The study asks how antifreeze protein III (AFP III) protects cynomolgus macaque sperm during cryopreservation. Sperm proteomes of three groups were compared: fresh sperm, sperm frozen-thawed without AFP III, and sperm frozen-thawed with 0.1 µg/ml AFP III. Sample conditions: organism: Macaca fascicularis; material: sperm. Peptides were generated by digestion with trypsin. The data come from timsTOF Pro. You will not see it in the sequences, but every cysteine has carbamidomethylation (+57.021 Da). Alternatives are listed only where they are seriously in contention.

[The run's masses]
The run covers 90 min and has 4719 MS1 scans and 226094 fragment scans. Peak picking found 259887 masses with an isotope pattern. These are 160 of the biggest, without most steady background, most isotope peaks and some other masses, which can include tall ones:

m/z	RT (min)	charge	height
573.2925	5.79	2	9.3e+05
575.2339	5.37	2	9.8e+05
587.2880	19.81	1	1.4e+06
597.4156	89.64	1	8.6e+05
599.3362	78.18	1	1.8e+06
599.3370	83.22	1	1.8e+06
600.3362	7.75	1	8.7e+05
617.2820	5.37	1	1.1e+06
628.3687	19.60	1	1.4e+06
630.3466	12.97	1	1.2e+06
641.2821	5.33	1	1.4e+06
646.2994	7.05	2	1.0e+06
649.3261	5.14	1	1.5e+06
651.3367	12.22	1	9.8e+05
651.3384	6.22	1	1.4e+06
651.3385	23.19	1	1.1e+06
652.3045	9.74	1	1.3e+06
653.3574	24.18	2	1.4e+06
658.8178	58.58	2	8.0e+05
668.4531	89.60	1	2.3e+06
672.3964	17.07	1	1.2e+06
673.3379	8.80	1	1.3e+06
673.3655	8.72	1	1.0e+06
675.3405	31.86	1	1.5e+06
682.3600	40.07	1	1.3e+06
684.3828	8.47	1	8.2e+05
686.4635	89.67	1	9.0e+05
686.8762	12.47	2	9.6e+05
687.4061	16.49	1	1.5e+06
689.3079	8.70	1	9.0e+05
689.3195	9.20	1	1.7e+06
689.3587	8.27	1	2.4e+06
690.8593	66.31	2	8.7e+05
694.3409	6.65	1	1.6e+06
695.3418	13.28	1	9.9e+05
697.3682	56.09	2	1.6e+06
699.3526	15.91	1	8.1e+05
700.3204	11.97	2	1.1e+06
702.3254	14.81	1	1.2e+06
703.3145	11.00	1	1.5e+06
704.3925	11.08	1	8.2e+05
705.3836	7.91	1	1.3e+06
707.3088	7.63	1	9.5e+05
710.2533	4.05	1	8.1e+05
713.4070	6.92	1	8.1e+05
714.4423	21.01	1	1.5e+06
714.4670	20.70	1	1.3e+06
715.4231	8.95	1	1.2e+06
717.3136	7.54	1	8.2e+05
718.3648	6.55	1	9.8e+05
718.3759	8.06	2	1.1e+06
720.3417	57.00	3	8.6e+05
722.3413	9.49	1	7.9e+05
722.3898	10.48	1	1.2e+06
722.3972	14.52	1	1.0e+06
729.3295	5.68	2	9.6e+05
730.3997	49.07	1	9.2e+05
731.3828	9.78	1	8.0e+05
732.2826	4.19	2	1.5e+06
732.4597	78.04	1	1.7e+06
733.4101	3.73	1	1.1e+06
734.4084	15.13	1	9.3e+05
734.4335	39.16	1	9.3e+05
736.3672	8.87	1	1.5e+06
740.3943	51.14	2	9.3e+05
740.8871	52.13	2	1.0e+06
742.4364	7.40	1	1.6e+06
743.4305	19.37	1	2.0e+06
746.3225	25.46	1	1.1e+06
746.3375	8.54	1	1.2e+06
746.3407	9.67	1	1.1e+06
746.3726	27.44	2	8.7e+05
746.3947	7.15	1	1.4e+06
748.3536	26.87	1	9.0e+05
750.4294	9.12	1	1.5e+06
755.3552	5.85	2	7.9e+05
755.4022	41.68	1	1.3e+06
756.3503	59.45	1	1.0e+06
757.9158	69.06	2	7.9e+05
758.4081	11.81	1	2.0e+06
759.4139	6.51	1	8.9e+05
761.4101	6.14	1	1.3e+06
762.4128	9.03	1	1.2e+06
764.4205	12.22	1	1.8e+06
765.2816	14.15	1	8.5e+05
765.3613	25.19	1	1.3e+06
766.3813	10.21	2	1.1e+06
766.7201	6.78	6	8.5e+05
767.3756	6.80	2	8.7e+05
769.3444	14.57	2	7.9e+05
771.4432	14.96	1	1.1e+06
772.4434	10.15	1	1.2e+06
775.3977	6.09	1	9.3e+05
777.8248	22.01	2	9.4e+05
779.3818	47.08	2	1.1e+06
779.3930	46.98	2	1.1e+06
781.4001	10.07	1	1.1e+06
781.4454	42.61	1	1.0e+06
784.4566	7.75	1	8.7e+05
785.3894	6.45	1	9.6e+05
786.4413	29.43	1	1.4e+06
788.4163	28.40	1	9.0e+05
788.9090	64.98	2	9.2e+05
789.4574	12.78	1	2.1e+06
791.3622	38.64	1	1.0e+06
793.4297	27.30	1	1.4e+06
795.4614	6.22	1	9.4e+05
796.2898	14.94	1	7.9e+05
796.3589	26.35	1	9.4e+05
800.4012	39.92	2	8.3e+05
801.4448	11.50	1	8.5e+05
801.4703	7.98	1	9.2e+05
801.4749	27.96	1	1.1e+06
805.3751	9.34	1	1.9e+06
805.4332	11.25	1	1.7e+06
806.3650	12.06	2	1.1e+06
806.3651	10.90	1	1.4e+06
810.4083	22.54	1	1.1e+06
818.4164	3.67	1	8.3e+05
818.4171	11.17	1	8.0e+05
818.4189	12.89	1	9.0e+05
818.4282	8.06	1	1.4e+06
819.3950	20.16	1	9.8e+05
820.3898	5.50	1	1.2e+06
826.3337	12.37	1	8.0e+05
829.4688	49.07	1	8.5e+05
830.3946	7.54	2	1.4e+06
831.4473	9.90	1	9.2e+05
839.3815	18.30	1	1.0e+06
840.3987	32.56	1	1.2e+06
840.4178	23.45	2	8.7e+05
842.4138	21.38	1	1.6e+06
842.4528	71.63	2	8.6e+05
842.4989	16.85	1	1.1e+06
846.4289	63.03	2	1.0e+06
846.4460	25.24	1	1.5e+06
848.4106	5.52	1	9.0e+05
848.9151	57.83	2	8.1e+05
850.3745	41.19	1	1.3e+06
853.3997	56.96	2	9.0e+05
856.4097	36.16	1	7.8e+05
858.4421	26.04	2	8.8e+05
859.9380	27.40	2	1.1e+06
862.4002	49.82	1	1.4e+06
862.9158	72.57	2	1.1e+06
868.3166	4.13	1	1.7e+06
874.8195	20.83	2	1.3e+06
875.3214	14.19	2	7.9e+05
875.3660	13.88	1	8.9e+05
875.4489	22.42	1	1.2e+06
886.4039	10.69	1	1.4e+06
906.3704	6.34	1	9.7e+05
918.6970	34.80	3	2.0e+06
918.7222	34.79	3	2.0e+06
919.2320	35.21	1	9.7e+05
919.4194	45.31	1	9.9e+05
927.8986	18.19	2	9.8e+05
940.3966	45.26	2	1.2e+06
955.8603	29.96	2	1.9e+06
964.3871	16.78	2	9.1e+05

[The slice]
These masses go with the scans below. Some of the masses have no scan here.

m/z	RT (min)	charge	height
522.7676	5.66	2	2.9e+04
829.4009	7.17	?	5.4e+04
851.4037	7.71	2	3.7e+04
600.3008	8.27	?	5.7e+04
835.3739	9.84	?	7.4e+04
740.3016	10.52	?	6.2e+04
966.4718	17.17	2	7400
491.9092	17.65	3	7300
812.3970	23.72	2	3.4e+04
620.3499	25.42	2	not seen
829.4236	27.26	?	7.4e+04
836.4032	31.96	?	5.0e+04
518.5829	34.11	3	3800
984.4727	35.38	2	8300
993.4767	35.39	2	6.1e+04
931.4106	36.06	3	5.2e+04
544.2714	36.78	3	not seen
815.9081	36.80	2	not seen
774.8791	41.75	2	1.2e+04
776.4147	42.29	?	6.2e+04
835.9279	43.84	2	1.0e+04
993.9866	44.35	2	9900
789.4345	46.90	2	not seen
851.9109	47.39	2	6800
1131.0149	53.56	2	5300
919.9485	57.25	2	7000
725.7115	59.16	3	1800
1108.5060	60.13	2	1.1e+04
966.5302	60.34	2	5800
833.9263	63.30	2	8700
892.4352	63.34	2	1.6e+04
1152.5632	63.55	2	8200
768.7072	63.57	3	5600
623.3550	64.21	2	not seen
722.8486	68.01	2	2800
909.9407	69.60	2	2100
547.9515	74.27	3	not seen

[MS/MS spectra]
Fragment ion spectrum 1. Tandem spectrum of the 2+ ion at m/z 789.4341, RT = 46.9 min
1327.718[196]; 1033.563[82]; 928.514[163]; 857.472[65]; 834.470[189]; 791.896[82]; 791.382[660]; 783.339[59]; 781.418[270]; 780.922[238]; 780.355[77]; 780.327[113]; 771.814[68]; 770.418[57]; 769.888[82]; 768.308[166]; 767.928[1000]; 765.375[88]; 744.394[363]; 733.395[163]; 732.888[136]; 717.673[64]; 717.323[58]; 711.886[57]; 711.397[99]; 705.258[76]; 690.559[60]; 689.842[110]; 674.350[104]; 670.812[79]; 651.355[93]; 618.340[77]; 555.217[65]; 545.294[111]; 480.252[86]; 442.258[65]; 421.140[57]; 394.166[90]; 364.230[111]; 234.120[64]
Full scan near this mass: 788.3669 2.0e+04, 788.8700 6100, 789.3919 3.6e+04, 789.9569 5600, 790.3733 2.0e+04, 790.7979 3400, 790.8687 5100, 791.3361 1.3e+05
Match: LHLDK[+43.0058]AIAQLAADR (90%)
Peak identities: 545.294 (y(5)), 744.394 (y(7)), 857.472 (y(8)), 928.514 (y(9)), 1327.718 (y(12)), 732.888 (y(13)²⁺), 364.230 (b(3)), 834.470 (b(7)), 1033.563 (b(9)), 780.922 (p-NH3²⁺), 733.395 (y(13)²⁺ 13C), 781.418 (p-NH3²⁺ 13C)

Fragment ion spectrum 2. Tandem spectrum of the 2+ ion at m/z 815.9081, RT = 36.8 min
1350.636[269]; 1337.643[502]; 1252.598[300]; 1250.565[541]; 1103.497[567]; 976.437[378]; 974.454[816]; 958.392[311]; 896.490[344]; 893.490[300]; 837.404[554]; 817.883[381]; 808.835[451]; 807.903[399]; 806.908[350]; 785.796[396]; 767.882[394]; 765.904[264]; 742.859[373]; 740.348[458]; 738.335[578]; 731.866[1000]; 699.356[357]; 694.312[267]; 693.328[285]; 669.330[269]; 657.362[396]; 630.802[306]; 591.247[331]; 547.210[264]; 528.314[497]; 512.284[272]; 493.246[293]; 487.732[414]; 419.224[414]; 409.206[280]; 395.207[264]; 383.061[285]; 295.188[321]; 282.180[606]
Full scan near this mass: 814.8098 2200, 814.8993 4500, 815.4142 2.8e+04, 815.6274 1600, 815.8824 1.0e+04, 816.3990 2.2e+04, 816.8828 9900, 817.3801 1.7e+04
Match: PALVFEHVNNTDFK (99%)
Peak identities: 409.206 (y(3)), 738.335 (y(6)), 837.404 (y(7)), 974.454 (y(8)), 487.732 (y(8)²⁺), 1103.497 (y(9)), 1250.565 (y(10)), 731.866 (y(12)²⁺), 282.180 (b(3)), 528.314 (b(5)), 657.362 (b(6)), 893.490 (b(8)), 1337.643 (b(12)), 669.330 (b(12)²⁺), 742.859 (b(13)²⁺), 806.908 (p-H2O²⁺)

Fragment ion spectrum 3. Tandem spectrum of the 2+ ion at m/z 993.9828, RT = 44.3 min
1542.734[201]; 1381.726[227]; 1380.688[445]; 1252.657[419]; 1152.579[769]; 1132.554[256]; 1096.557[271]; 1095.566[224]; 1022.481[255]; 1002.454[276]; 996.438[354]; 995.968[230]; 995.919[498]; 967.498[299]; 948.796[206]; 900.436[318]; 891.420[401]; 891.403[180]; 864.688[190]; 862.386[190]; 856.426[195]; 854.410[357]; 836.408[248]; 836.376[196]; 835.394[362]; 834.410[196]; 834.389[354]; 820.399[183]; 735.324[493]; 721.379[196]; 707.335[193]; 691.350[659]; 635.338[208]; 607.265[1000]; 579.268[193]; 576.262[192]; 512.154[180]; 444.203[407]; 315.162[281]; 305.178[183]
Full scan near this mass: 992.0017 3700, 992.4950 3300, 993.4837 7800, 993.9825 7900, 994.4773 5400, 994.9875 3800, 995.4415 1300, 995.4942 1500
Match: SVEEYQVGQLYSVAEASK (85%)
Peak identities: 305.178 (y(3)), 691.350 (y(7)), 854.410 (y(8)), 967.498 (y(9)), 1095.566 (y(10)), 1152.579 (y(11)), 1542.734 (y(14)), 836.408 (y(15)²⁺), 835.394 (b(7)), 1002.454 (b(9)-H2O)

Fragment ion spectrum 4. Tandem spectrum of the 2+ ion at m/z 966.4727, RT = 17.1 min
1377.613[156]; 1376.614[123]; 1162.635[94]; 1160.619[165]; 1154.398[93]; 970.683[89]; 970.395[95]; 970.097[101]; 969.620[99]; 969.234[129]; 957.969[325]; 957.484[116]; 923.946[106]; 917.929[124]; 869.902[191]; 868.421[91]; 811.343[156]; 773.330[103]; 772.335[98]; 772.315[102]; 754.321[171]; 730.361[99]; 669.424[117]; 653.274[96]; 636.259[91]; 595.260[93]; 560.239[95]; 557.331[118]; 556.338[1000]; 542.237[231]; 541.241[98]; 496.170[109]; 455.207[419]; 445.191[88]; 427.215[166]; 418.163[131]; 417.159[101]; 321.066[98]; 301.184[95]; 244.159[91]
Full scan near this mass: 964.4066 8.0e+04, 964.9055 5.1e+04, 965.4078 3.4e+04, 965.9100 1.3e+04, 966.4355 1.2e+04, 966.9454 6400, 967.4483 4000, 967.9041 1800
Match: PVEESETGPYSSIPSKPK (90%)
Peak identities: 244.159 (y(2)), 556.338 (y(5)), 669.424 (y(6)), 1160.619 (y(11)), 868.421 (y(16)²⁺), 455.207 (b(4)), 542.237 (b(5)), 772.335 (b(7)), 1376.614 (b(13)), 730.361 (y(14)-H2O²⁺), 653.274 (b(6)-H2O), 754.321 (b(7)-H2O), 811.343 (b(8)-H2O), 427.215 (a(4)), 957.484 (p-H2O²⁺), 957.969 (p-NH3²⁺), 445.191 (internal VEES), 1377.613 (b(13) 13C)

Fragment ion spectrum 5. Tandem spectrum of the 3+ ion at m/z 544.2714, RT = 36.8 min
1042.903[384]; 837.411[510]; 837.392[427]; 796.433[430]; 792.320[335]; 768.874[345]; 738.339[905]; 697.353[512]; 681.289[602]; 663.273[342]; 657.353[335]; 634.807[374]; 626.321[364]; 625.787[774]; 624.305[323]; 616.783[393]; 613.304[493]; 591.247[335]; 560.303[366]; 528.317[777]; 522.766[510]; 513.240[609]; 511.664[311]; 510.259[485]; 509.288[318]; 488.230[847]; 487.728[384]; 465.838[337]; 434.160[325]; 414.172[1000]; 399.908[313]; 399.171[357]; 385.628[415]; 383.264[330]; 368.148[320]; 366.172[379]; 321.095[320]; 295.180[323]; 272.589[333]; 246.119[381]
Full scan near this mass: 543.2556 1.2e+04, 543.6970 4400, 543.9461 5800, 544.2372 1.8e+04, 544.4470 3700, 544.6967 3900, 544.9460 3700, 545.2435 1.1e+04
Same neutral mass as scan 2, in a different charge state and at about the same time. The peaks in common include scan 2's b(5), b(6), y(6) and y(7).
Match: PALVFEHVNNTDFK (99%)
Peak identities: 510.259 (y(4)), 624.305 (y(5)), 738.339 (y(6)), 837.411 (y(7)), 625.787 (y(10)²⁺), 528.317 (b(5)), 657.353 (b(6)), 616.783 (y(10)-H2O²⁺)

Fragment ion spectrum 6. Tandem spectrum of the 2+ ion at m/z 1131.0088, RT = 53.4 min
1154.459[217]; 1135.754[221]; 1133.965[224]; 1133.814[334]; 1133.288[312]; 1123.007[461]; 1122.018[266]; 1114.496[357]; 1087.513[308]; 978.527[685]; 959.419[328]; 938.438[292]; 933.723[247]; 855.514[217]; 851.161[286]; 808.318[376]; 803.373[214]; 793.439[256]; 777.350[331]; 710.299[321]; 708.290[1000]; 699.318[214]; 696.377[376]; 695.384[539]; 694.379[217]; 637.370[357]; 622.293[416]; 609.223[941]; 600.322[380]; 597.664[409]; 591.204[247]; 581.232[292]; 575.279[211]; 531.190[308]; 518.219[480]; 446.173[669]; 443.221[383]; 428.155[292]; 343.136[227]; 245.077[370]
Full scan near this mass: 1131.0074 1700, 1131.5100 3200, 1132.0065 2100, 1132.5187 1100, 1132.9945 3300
Match: ECVGYVNSNMENAVGSLYVR (90%)
Peak identities: 637.370 (y(5)), 694.379 (y(6)), 793.439 (y(7)), 978.527 (y(9)), 777.350 (y(14)²⁺), 446.173 (b(4)), 609.223 (b(5)), 708.290 (b(6)), 1154.459 (b(10)), 428.155 (b(4)-H2O), 581.232 (a(5)), 1122.018 (p-H2O²⁺)

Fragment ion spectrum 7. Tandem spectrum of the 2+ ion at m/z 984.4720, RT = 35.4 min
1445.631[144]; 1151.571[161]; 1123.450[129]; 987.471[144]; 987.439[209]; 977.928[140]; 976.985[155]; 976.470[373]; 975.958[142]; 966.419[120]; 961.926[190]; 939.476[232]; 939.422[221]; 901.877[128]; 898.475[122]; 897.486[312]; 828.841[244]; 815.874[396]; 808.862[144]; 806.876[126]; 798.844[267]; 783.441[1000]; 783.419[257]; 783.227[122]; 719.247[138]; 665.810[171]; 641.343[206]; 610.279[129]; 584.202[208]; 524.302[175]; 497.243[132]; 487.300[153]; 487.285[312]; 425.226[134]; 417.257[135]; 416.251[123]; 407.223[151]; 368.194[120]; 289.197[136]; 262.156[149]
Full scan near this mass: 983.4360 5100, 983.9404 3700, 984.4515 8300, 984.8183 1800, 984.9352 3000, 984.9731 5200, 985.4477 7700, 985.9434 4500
Match: [-18.0106]-EILSVDCSANNPAQAQLR (35%)
Peak identities: 416.251 (y(3)), 487.300 (y(4)), 783.441 (y(7)), 897.486 (y(8)), 815.874 (y(15)²⁺), 524.302 (b(5)), 1151.571 (y(11)-H2O), 806.876 (y(15)-H2O²⁺), 407.223 (b(4)-H2O), 939.422 (b(9)-H2O), 975.958 (p-NH3²⁺)

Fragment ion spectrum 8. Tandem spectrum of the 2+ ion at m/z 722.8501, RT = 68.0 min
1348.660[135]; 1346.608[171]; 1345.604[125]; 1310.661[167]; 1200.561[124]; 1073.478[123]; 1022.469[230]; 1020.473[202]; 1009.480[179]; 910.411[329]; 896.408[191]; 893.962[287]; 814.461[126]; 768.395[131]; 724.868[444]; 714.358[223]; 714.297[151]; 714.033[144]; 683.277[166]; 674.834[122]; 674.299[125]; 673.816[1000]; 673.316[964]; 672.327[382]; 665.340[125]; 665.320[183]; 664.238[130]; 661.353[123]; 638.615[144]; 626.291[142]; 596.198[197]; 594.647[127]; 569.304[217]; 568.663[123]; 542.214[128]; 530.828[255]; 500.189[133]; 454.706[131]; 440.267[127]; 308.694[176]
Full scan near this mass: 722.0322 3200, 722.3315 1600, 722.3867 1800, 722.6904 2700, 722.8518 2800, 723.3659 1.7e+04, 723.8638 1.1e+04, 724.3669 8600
Match: VPDLSNFYAQYK (50%)
Peak identities: 672.327 (y(5)), 1020.473 (y(8)), 673.316 (y(11)²⁺), 714.358 (p-NH3²⁺), 673.816 (y(11)²⁺ 13C)

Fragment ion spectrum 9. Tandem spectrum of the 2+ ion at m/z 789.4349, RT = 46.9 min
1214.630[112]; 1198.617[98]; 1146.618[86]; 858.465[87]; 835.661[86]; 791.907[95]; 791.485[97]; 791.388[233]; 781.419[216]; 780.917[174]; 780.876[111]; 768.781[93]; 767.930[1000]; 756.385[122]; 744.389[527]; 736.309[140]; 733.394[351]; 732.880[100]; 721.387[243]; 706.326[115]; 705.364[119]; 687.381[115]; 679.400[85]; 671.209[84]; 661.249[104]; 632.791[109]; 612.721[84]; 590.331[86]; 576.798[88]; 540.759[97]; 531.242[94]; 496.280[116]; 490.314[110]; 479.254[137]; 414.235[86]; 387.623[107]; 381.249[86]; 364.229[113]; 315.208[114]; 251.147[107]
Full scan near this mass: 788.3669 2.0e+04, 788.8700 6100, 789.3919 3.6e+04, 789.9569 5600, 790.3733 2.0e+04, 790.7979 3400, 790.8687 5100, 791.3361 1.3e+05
Match: LHLDK[+43.0058]AIAQLAADR (40%)
Peak identities: 744.389 (y(7)), 1214.630 (y(11)), 251.147 (b(2)), 364.229 (b(3)), 479.254 (b(4)), 721.387 (b(6)), 780.917 (p-NH3²⁺), 781.419 (p-NH3²⁺ 13C)

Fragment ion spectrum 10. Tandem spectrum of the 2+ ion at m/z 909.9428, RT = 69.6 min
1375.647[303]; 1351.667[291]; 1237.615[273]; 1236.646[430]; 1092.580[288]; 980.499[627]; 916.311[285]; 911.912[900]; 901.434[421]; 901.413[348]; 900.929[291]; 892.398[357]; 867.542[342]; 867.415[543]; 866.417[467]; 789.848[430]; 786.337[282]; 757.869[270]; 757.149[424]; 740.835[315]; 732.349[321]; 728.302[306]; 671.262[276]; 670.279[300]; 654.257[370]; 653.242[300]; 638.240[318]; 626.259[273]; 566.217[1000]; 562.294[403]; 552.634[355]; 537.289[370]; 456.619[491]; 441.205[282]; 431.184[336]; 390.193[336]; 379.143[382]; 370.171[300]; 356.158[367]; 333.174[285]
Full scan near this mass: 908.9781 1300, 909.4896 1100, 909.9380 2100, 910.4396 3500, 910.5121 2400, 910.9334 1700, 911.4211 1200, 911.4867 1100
Match: ASFYNSGLLDTFIGEGK (85%)
Peak identities: 333.174 (y(3)), 390.193 (y(4)), 866.417 (y(8)), 1092.580 (y(10)), 1236.646 (y(12)), 670.279 (b(6)), 566.217 (b(5)-NH3), 653.242 (b(6)-NH3), 900.929 (p-H2O²⁺), 901.434 (p-NH3²⁺)

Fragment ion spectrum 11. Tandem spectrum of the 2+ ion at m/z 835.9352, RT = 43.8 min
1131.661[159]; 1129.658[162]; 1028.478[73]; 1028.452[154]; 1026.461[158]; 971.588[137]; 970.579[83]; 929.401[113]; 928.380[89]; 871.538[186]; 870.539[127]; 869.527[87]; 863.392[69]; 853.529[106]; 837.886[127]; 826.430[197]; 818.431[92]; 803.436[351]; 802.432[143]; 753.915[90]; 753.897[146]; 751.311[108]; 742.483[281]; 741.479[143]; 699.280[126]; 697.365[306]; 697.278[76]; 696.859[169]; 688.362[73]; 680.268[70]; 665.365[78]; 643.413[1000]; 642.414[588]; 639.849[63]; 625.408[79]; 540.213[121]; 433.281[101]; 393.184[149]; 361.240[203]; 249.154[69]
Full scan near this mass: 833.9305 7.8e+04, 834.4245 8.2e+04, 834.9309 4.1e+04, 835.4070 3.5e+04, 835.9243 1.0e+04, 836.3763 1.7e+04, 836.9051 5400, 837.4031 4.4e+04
Match: AAAGLNQAATELVQASR (55%)
Peak identities: 802.432 (y(7)), 697.365 (b(8))

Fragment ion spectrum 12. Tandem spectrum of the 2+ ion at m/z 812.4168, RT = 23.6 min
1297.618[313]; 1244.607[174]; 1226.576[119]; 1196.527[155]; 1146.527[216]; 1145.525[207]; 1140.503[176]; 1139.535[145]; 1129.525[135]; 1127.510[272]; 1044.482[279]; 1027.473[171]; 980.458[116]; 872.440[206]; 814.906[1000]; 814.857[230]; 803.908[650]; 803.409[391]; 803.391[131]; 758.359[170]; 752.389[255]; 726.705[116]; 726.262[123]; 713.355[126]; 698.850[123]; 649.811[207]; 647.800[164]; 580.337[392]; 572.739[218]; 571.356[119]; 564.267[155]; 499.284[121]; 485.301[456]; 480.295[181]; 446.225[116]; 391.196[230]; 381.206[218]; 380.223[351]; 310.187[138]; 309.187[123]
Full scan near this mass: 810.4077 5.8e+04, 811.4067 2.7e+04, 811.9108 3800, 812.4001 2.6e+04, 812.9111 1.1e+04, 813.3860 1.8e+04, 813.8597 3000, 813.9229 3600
Match: none found

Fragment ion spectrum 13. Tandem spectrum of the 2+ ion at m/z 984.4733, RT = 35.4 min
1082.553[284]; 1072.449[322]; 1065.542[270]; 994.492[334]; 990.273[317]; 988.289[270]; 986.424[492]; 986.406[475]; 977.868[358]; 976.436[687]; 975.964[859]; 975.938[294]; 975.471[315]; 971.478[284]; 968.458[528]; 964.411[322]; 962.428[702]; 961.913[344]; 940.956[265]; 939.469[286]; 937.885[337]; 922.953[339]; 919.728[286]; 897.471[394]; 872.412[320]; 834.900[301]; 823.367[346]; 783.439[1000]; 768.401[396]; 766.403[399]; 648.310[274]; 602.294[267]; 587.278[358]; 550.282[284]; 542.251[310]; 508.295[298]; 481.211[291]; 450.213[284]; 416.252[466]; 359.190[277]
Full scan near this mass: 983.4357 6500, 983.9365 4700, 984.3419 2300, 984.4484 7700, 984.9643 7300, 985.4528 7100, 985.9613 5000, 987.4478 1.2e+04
Match: [-18.0106]-EILSVDCSANNPAQAQLR (30%)
Peak identities: 783.439 (y(7)), 1082.553 (y(10)), 872.412 (y(16)²⁺), 994.492 (y(9)-NH3), 1065.542 (y(10)-NH3), 975.471 (p-H2O²⁺), 975.964 (p-NH3²⁺)

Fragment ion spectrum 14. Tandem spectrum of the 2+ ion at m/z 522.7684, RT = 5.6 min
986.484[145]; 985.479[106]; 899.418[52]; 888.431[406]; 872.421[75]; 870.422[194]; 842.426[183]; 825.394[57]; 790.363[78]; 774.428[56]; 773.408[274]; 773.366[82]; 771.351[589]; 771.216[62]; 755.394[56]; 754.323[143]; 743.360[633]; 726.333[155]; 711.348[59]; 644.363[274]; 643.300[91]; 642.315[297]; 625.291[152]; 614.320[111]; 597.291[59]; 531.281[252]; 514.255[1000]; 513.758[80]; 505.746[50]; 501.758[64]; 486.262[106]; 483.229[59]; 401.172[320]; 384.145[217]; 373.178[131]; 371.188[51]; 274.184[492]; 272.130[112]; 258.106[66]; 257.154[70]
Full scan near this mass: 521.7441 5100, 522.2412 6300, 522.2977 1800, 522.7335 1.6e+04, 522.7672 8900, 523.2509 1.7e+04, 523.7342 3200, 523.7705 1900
Match: RDEIQEVR (99%)
Peak identities: 274.184 (y(2)), 531.281 (y(4)), 644.363 (y(5)), 773.408 (y(6)), 888.431 (y(7)), 272.130 (b(2)), 401.172 (b(3)), 514.255 (b(4)), 642.315 (b(5)), 771.351 (b(6)), 870.422 (b(7)), 257.154 (y(2)-NH3), 755.394 (y(6)-H2O), 384.145 (b(3)-NH3), 625.291 (b(5)-NH3), 754.323 (b(6)-NH3), 373.178 (a(3)), 486.262 (a(4)), 614.320 (a(5)), 743.360 (a(6)), 842.426 (a(7)), 513.758 (p-H2O²⁺), 258.106 (internal QE), 371.188 (internal EIQ)

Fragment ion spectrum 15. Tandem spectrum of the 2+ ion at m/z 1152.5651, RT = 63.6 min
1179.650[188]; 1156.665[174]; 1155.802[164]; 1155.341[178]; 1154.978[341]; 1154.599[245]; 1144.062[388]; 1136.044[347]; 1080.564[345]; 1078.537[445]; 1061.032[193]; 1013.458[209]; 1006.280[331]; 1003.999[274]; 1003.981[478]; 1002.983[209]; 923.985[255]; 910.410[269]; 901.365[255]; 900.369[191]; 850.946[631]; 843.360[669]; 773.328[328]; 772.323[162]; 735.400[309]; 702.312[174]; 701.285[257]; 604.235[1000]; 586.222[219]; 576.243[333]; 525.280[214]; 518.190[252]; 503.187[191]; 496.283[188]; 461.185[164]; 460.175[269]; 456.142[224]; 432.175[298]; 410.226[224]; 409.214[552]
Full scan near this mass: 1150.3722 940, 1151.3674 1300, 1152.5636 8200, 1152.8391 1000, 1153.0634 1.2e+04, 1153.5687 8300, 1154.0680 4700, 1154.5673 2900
Match: DAICGSPAAGLNVGNATNVIFSR (90%)
Peak identities: 409.214 (y(3)), 735.400 (y(6)), 1078.537 (y(10)), 850.946 (y(17)²⁺), 1002.983 (y(20)²⁺), 460.175 (b(4)), 604.235 (b(6)), 701.285 (b(7)), 772.323 (b(8)), 843.360 (b(9)), 900.369 (b(10)), 1013.458 (b(11)), 586.222 (b(6)-H2O), 1144.062 (p-NH3²⁺)

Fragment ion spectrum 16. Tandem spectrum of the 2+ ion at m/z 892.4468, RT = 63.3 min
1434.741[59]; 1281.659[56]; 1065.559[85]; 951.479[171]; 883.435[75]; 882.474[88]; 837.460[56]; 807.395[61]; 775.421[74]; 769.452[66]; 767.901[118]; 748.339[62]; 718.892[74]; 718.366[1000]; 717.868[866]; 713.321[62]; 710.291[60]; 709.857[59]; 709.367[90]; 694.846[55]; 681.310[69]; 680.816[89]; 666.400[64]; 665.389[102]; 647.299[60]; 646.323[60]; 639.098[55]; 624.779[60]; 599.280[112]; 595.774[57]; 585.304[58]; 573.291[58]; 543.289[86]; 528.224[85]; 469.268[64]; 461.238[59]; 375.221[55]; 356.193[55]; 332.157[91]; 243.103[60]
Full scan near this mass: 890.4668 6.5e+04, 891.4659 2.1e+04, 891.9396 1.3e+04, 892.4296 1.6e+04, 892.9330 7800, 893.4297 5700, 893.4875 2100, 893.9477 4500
Match: YSVPLCIDGNPVLLSH (90%)
Peak identities: 243.103 (y(2)), 356.193 (y(3)), 469.268 (y(4)), 665.389 (y(6)), 951.479 (y(9)), 1434.741 (y(13)), 717.868 (y(13)²⁺), 709.367 (y(13)-NH3²⁺), 332.157 (b(3)-H2O), 883.435 (p-H2O²⁺), 599.280 (internal PLCID), 718.366 (y(13)²⁺ 13C)

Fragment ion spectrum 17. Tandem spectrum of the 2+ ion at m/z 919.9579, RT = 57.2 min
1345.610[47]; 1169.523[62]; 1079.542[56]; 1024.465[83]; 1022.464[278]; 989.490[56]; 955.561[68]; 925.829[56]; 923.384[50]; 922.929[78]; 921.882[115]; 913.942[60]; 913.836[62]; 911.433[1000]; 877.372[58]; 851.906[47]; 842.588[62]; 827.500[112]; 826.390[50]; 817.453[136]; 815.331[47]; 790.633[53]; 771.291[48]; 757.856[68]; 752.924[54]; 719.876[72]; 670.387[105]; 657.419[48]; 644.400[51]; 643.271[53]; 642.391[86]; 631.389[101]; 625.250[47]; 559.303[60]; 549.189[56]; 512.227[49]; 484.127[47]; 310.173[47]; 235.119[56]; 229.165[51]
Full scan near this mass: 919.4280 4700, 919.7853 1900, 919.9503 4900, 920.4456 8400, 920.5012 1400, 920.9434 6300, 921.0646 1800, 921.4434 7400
Match: KLEWLFPETTANFDK (60%)
Peak identities: 1022.464 (y(9)), 670.387 (b(5)), 817.453 (b(6))

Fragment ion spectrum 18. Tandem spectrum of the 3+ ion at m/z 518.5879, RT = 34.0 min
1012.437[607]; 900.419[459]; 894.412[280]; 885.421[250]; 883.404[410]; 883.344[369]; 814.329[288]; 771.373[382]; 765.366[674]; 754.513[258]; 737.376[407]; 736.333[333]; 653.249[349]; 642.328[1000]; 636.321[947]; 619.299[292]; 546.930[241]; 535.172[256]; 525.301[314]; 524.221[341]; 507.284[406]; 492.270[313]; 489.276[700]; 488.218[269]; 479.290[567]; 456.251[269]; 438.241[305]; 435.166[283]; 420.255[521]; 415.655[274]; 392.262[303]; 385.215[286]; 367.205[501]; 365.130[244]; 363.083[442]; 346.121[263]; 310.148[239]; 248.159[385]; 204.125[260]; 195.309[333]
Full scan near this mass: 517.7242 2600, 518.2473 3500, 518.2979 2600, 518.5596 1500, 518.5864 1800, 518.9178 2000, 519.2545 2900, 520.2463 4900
Match: QPIVSEEEWAHTK (99%)
Peak identities: 248.159 (y(2)), 385.215 (y(3)), 456.251 (y(4)), 642.328 (y(5)), 771.373 (y(6)), 900.419 (y(7)), 525.301 (b(5)), 367.205 (y(3)-H2O), 438.241 (y(4)-H2O), 883.404 (y(7)-NH3), 1012.437 (y(8)-NH3), 420.255 (b(4)-H2O), 507.284 (b(5)-H2O), 636.321 (b(6)-H2O), 765.366 (b(7)-H2O), 894.412 (b(8)-H2O), 310.148 (internal AHT), 346.121 (internal SEE), 524.221 (internal EWAH)

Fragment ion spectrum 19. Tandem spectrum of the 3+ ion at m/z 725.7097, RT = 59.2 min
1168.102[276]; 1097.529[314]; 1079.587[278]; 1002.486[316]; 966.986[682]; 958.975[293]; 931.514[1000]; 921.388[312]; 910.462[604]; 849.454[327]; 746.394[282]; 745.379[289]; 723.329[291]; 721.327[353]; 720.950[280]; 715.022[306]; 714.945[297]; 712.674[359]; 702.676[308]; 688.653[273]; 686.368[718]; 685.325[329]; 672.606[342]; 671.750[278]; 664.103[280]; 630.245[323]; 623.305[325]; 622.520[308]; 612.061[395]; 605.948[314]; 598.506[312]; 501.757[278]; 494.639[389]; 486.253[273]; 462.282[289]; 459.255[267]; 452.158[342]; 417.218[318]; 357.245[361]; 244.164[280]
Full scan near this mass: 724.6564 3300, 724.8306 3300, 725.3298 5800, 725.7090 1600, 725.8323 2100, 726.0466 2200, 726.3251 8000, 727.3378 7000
Match: LEIDKSPEGQFTQLMTLPK (90%)
Peak identities: 244.164 (y(2)), 357.245 (y(3)), 931.514 (y(8)), 745.379 (y(13)²⁺), 910.462 (y(16)²⁺), 966.986 (y(17)²⁺), 686.368 (b(6)), 1097.529 (b(10)), 459.255 (internal LMTL), 486.253 (internal EIDK)

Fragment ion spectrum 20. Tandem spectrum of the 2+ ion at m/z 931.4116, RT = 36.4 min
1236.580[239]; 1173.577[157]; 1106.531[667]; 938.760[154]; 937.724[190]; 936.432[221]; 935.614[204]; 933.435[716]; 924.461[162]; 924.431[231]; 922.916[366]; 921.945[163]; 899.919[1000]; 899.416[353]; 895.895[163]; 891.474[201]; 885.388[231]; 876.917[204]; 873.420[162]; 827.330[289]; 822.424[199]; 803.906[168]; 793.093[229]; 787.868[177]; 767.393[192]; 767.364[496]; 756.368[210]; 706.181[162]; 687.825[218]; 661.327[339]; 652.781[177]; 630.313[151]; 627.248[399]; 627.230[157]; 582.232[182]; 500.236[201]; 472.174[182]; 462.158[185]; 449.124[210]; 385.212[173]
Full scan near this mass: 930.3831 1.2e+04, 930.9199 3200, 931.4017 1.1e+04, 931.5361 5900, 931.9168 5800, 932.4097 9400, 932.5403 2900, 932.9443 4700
Match: ASEMAHEAVELTAAEM[+15.9949]R (55%)
Peak identities: 936.432 (y(8)), 1106.531 (y(10)), 787.868 (y(14)²⁺), 895.895 (y(16)²⁺), 627.248 (b(6)), 827.330 (b(8)), 630.313 (y(6)-CH4SO), 472.174 (b(5)-H2O), 899.416 (p-CH4SO²⁺), 922.916 (p-NH3²⁺)

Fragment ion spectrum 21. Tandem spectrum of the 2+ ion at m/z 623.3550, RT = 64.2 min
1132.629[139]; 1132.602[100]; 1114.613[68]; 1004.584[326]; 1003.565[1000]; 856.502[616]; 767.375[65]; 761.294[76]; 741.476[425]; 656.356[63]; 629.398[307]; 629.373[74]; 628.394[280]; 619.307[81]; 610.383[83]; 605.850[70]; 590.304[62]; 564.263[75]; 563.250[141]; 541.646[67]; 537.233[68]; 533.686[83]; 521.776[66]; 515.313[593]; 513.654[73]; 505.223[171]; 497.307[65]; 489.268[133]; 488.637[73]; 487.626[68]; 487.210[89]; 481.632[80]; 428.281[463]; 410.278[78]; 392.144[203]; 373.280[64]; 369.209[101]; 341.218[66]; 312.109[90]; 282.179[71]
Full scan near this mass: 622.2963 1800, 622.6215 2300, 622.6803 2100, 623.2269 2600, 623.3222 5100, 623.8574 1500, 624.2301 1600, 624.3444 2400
Match: LEFDLLSPAIK (99%)
Peak identities: 428.281 (y(4)), 515.313 (y(5)), 628.394 (y(6)), 741.476 (y(7)), 856.502 (y(8)), 1003.565 (y(9)), 1132.602 (y(10)), 505.223 (b(4)), 610.383 (y(6)-H2O), 487.210 (b(4)-H2O), 282.179 (internal PAI), 369.209 (internal LSPA)

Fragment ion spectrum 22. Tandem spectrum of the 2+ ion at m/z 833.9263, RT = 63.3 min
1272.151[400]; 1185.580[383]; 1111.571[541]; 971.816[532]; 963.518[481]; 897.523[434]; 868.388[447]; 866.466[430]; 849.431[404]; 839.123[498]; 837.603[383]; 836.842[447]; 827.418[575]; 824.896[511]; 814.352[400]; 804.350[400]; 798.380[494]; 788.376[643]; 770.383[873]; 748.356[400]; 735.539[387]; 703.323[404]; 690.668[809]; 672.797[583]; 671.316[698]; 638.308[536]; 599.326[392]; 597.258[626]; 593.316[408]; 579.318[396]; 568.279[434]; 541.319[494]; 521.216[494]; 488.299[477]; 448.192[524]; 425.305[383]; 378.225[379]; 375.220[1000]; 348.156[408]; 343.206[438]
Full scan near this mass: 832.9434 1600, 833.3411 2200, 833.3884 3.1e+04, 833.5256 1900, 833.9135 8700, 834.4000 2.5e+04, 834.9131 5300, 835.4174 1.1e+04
Match: KQNWFQAFEILDK (30%) or SGCPRIPREAQAAPR picked at isotope +1 (15%)
Peak identities (best match): 375.220 (y(3)), 488.299 (y(4)), 963.518 (y(8)), 638.308 (b(10)-NH3²⁺), 343.206 (a(3))

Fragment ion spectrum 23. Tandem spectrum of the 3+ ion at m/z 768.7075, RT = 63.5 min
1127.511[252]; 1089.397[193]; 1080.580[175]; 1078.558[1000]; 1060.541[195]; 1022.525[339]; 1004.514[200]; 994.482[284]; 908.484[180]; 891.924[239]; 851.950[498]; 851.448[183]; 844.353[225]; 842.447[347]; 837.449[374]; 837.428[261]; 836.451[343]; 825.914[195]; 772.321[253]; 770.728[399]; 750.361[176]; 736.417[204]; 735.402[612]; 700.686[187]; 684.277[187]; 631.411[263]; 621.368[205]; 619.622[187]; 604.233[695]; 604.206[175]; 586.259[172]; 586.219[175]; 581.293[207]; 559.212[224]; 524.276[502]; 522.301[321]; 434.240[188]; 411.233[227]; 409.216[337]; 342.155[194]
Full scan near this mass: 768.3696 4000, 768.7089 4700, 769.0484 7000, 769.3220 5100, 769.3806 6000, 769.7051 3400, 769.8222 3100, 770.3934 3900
Same neutral mass as scan 15, in a different charge state and at about the same time. Shared peaks include that scan's b(6), b(8), y(3), y(6) and y(10).
Match: DAICGSPAAGLNVGNATNVIFSR (90%)
Peak identities: 409.216 (y(3)), 522.301 (y(4)), 621.368 (y(5)), 735.402 (y(6)), 836.451 (y(7)), 1078.558 (y(10)), 604.233 (b(6)), 772.321 (b(8)), 1127.511 (b(12)), 1004.514 (y(9)-NH3), 1060.541 (y(10)-H2O), 842.447 (y(17)-NH3²⁺), 994.482 (y(20)-NH3²⁺), 586.219 (b(6)-H2O), 524.276 (internal PAAGLN)

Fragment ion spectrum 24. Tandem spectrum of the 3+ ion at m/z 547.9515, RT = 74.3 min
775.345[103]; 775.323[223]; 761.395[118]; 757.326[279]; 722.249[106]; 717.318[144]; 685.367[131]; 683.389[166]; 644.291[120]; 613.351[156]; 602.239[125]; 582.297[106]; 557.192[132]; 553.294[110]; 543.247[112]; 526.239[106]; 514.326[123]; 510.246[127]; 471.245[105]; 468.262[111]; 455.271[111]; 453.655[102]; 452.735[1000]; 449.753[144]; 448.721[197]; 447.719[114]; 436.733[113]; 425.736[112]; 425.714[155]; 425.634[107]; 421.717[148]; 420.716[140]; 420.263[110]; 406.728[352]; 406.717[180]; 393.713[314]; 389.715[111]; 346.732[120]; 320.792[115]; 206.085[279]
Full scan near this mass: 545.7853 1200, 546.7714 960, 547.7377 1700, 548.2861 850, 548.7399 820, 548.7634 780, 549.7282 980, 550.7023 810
Match: IIEVIDAIMTTAQSH (75%)
Peak identities: 543.247 (y(5)), 644.291 (y(6)), 775.345 (y(7)), 683.389 (b(6)), 757.326 (y(7)-H2O)

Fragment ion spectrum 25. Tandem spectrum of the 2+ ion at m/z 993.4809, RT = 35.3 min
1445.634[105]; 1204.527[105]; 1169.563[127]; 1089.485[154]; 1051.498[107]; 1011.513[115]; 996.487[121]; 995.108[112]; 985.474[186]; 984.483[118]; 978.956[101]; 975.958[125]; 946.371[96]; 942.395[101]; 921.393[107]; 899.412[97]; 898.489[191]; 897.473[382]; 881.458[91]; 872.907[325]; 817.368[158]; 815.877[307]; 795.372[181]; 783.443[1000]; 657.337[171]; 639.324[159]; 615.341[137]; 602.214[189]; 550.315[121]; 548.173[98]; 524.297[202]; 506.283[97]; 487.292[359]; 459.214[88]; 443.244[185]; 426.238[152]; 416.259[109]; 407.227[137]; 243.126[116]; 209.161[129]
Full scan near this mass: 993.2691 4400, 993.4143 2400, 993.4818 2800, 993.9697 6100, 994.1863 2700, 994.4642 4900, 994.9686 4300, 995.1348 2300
Match: EILSVDCSANNPAQAQLR (99%)
Peak identities: 416.259 (y(3)), 487.292 (y(4)), 615.341 (y(5)), 783.443 (y(7)), 897.473 (y(8)), 1011.513 (y(9)), 815.877 (y(15)²⁺), 443.244 (b(4)), 657.337 (b(6)), 817.368 (b(7)), 1089.485 (b(10)), 524.297 (b(5)-H2O), 639.324 (b(6)-H2O), 984.483 (p-H2O²⁺)

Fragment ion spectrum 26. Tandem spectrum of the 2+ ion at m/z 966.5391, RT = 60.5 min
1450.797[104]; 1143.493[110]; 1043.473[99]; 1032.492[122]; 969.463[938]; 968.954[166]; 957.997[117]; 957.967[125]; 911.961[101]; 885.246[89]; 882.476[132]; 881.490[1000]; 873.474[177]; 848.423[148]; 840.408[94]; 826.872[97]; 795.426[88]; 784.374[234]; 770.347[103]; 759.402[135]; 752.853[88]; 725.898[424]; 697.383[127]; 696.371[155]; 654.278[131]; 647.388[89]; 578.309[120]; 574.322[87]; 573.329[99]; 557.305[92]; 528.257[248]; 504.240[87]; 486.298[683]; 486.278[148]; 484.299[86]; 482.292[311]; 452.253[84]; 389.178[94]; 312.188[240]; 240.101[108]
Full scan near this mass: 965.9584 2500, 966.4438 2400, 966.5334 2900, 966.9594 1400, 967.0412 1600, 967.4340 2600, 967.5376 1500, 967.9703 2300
Match: GIPLTPQQAQELGIPLTR (60%)
Peak identities: 486.298 (y(4)), 1450.797 (y(13)), 725.898 (y(13)²⁺), 881.490 (y(16)²⁺), 482.292 (b(5)), 312.188 (internal PLT)

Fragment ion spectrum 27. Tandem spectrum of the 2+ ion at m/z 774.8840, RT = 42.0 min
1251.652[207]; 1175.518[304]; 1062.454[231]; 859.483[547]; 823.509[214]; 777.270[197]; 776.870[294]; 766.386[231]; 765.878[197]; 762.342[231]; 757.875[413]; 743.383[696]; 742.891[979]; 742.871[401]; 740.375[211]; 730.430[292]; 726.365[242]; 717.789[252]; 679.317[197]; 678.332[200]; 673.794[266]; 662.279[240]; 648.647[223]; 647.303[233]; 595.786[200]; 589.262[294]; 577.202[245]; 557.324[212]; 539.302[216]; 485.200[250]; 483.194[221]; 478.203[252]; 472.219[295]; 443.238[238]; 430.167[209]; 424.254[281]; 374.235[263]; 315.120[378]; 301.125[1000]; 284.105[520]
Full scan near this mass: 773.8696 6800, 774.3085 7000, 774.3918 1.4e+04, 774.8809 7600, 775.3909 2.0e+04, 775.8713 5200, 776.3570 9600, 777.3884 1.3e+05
Match: YHEM[+15.9949]IESGVINLK (99%)
Peak identities: 374.235 (y(3)), 730.430 (y(7)), 859.483 (y(8)), 301.125 (b(2)), 430.167 (b(3)), 577.202 (b(4)), 1062.454 (b(9)), 1175.518 (b(10)), 765.878 (p-H2O²⁺), 766.386 (p-NH3²⁺)

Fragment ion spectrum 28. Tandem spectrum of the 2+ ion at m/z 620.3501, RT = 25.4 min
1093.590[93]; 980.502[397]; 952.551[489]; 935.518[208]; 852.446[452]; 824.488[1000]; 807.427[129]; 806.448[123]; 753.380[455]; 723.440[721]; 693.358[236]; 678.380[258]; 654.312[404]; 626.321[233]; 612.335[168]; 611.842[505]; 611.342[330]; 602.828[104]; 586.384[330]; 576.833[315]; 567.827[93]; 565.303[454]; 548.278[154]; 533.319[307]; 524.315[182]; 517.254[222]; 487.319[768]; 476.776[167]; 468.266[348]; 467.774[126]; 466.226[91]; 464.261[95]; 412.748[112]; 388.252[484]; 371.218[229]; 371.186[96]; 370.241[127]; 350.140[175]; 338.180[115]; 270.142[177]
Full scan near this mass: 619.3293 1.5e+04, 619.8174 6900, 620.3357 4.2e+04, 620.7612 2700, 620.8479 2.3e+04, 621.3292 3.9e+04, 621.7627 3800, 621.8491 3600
Match: SSLQTHVVQLK (99%)
Peak identities: 388.252 (y(3)), 487.319 (y(4)), 586.384 (y(5)), 723.440 (y(6)), 824.488 (y(7)), 412.748 (y(7)²⁺), 952.551 (y(8)), 476.776 (y(8)²⁺), 533.319 (y(9)²⁺), 576.833 (y(10)²⁺), 517.254 (b(5)), 654.312 (b(6)), 753.380 (b(7)), 852.446 (b(8)), 980.502 (b(9)), 1093.590 (b(10)), 370.241 (y(3)-H2O), 935.518 (y(8)-NH3), 467.774 (y(8)-H2O²⁺), 468.266 (y(8)-NH3²⁺), 524.315 (y(9)-H2O²⁺), 567.827 (y(10)-H2O²⁺), 270.142 (b(3)-H2O), 626.321 (a(6)), 611.342 (p-H2O²⁺), 338.180 (internal THV)

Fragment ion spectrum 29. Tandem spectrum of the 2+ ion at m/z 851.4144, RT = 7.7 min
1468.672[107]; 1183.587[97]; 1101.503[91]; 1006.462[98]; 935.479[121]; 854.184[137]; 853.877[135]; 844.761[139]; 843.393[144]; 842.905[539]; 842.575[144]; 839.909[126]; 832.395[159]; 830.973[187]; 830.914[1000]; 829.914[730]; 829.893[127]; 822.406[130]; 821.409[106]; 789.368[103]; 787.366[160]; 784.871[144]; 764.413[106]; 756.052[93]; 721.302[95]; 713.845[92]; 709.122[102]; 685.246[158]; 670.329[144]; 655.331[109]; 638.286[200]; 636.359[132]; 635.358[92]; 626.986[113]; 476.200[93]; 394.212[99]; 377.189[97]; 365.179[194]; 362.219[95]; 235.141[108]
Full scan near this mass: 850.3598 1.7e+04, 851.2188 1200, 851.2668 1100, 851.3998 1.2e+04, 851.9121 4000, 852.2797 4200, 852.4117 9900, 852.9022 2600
Match: KHLQQEKECLMSK[+43.0058] (30%) or KHLQQEK[+43.0058]ECLMSK (10%)
Peak identities (best match): 787.366 (y(12)²⁺), 635.358 (b(5)), 764.413 (b(6)), 362.219 (b(3)-NH3), 842.905 (p-NH3²⁺)

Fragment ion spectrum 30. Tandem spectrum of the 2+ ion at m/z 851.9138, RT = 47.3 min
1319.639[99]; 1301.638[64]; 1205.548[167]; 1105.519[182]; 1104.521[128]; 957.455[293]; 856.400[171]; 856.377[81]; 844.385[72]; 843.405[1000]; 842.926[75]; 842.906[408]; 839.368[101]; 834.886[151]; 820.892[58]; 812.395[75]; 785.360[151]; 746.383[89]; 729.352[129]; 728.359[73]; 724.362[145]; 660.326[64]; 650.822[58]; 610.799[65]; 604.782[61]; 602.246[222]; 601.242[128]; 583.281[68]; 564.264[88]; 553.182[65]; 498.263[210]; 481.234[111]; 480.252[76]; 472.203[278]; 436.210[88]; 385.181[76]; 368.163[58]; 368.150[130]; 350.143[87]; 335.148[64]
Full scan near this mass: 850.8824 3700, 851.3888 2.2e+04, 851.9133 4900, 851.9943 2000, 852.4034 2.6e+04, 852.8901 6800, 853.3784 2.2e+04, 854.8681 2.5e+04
Match: QQQLTFTAALEHCR (99%)
Peak identities: 335.148 (y(2)), 472.203 (y(3)), 601.242 (y(4)), 785.360 (y(6)), 856.400 (y(7)), 957.455 (y(8)), 1104.521 (y(9)), 1205.548 (y(10)), 385.181 (b(3)), 498.263 (b(4)), 746.383 (b(6)), 839.368 (y(7)-NH3), 1301.638 (y(11)-NH3), 650.822 (y(11)-H2O²⁺), 368.150 (b(3)-NH3), 480.252 (b(4)-H2O), 481.234 (b(4)-NH3), 728.359 (b(6)-H2O), 729.352 (b(6)-NH3), 842.906 (p-H2O²⁺), 843.405 (p-NH3²⁺)

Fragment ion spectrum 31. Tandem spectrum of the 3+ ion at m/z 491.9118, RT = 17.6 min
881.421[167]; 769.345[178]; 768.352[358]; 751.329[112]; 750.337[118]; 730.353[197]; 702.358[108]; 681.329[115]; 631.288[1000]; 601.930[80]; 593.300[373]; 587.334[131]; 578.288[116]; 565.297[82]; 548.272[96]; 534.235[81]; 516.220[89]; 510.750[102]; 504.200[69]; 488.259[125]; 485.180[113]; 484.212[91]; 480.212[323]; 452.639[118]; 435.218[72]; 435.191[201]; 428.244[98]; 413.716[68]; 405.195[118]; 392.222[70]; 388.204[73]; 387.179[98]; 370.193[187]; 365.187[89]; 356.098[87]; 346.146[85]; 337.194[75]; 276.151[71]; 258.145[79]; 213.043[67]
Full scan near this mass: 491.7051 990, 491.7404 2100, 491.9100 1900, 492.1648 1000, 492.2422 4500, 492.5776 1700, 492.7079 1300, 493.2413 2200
Match: LDNIHLHPEEEK (98%)
Peak identities: 276.151 (y(2)), 405.195 (y(3)), 534.235 (y(4)), 631.288 (y(5)), 768.352 (y(6)), 881.421 (y(7)), 593.300 (b(5)), 258.145 (y(2)-H2O), 387.179 (y(3)-H2O), 516.220 (y(4)-H2O), 750.337 (y(6)-H2O), 388.204 (internal HLH), 480.212 (internal DNIH), 485.180 (internal PEEE)

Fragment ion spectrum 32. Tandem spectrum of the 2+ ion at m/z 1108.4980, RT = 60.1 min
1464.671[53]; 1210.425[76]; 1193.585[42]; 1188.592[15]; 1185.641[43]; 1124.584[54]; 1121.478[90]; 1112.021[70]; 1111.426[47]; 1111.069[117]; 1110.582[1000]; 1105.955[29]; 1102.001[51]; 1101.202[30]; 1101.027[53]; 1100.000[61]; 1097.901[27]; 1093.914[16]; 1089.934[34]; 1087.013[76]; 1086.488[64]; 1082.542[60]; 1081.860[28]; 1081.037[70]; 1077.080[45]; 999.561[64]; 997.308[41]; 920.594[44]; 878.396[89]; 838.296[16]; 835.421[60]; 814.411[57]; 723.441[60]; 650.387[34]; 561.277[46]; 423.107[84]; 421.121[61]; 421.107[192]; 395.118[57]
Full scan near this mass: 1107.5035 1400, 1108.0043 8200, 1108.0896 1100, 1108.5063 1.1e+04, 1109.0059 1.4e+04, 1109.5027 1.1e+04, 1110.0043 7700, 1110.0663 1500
Match: no reliable match

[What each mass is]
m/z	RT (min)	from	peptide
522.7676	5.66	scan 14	RDEIQEVR
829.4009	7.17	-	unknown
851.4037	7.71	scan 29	KHLQQEKECLMSK[+43.0058] (only a guess)
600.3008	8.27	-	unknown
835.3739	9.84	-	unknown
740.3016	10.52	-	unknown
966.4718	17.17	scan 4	PVEESETGPYSSIPSKPK
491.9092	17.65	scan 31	LDNIHLHPEEEK
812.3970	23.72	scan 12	unknown
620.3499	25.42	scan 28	SSLQTHVVQLK
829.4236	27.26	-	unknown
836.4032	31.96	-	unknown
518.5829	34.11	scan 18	QPIVSEEEWAHTK
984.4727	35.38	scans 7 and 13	[-18.0106]-EILSVDCSANNPAQAQLR (only a guess)
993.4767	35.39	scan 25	EILSVDCSANNPAQAQLR
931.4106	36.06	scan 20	ASEMAHEAVELTAAEM[+15.9949]R (uncertain)
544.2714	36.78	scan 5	PALVFEHVNNTDFK
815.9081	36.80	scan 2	PALVFEHVNNTDFK
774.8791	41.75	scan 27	YHEM[+15.9949]IESGVINLK
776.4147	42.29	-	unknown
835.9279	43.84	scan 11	AAAGLNQAATELVQASR (uncertain)
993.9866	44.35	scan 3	SVEEYQVGQLYSVAEASK
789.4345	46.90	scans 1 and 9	LHLDK[+43.0058]AIAQLAADR
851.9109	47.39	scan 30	QQQLTFTAALEHCR
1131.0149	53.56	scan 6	ECVGYVNSNMENAVGSLYVR
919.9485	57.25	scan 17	KLEWLFPETTANFDK (uncertain)
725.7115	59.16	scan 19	LEIDKSPEGQFTQLMTLPK
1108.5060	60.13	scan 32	unknown
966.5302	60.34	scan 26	GIPLTPQQAQELGIPLTR (uncertain)
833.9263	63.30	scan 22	KQNWFQAFEILDK (only a guess)
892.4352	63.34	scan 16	YSVPLCIDGNPVLLSH
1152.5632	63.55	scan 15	DAICGSPAAGLNVGNATNVIFSR
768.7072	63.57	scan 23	DAICGSPAAGLNVGNATNVIFSR
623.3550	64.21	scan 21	LEFDLLSPAIK
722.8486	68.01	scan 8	VPDLSNFYAQYK (uncertain)
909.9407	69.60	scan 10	ASFYNSGLLDTFIGEGK
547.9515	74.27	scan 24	IIEVIDAIMTTAQSH (uncertain)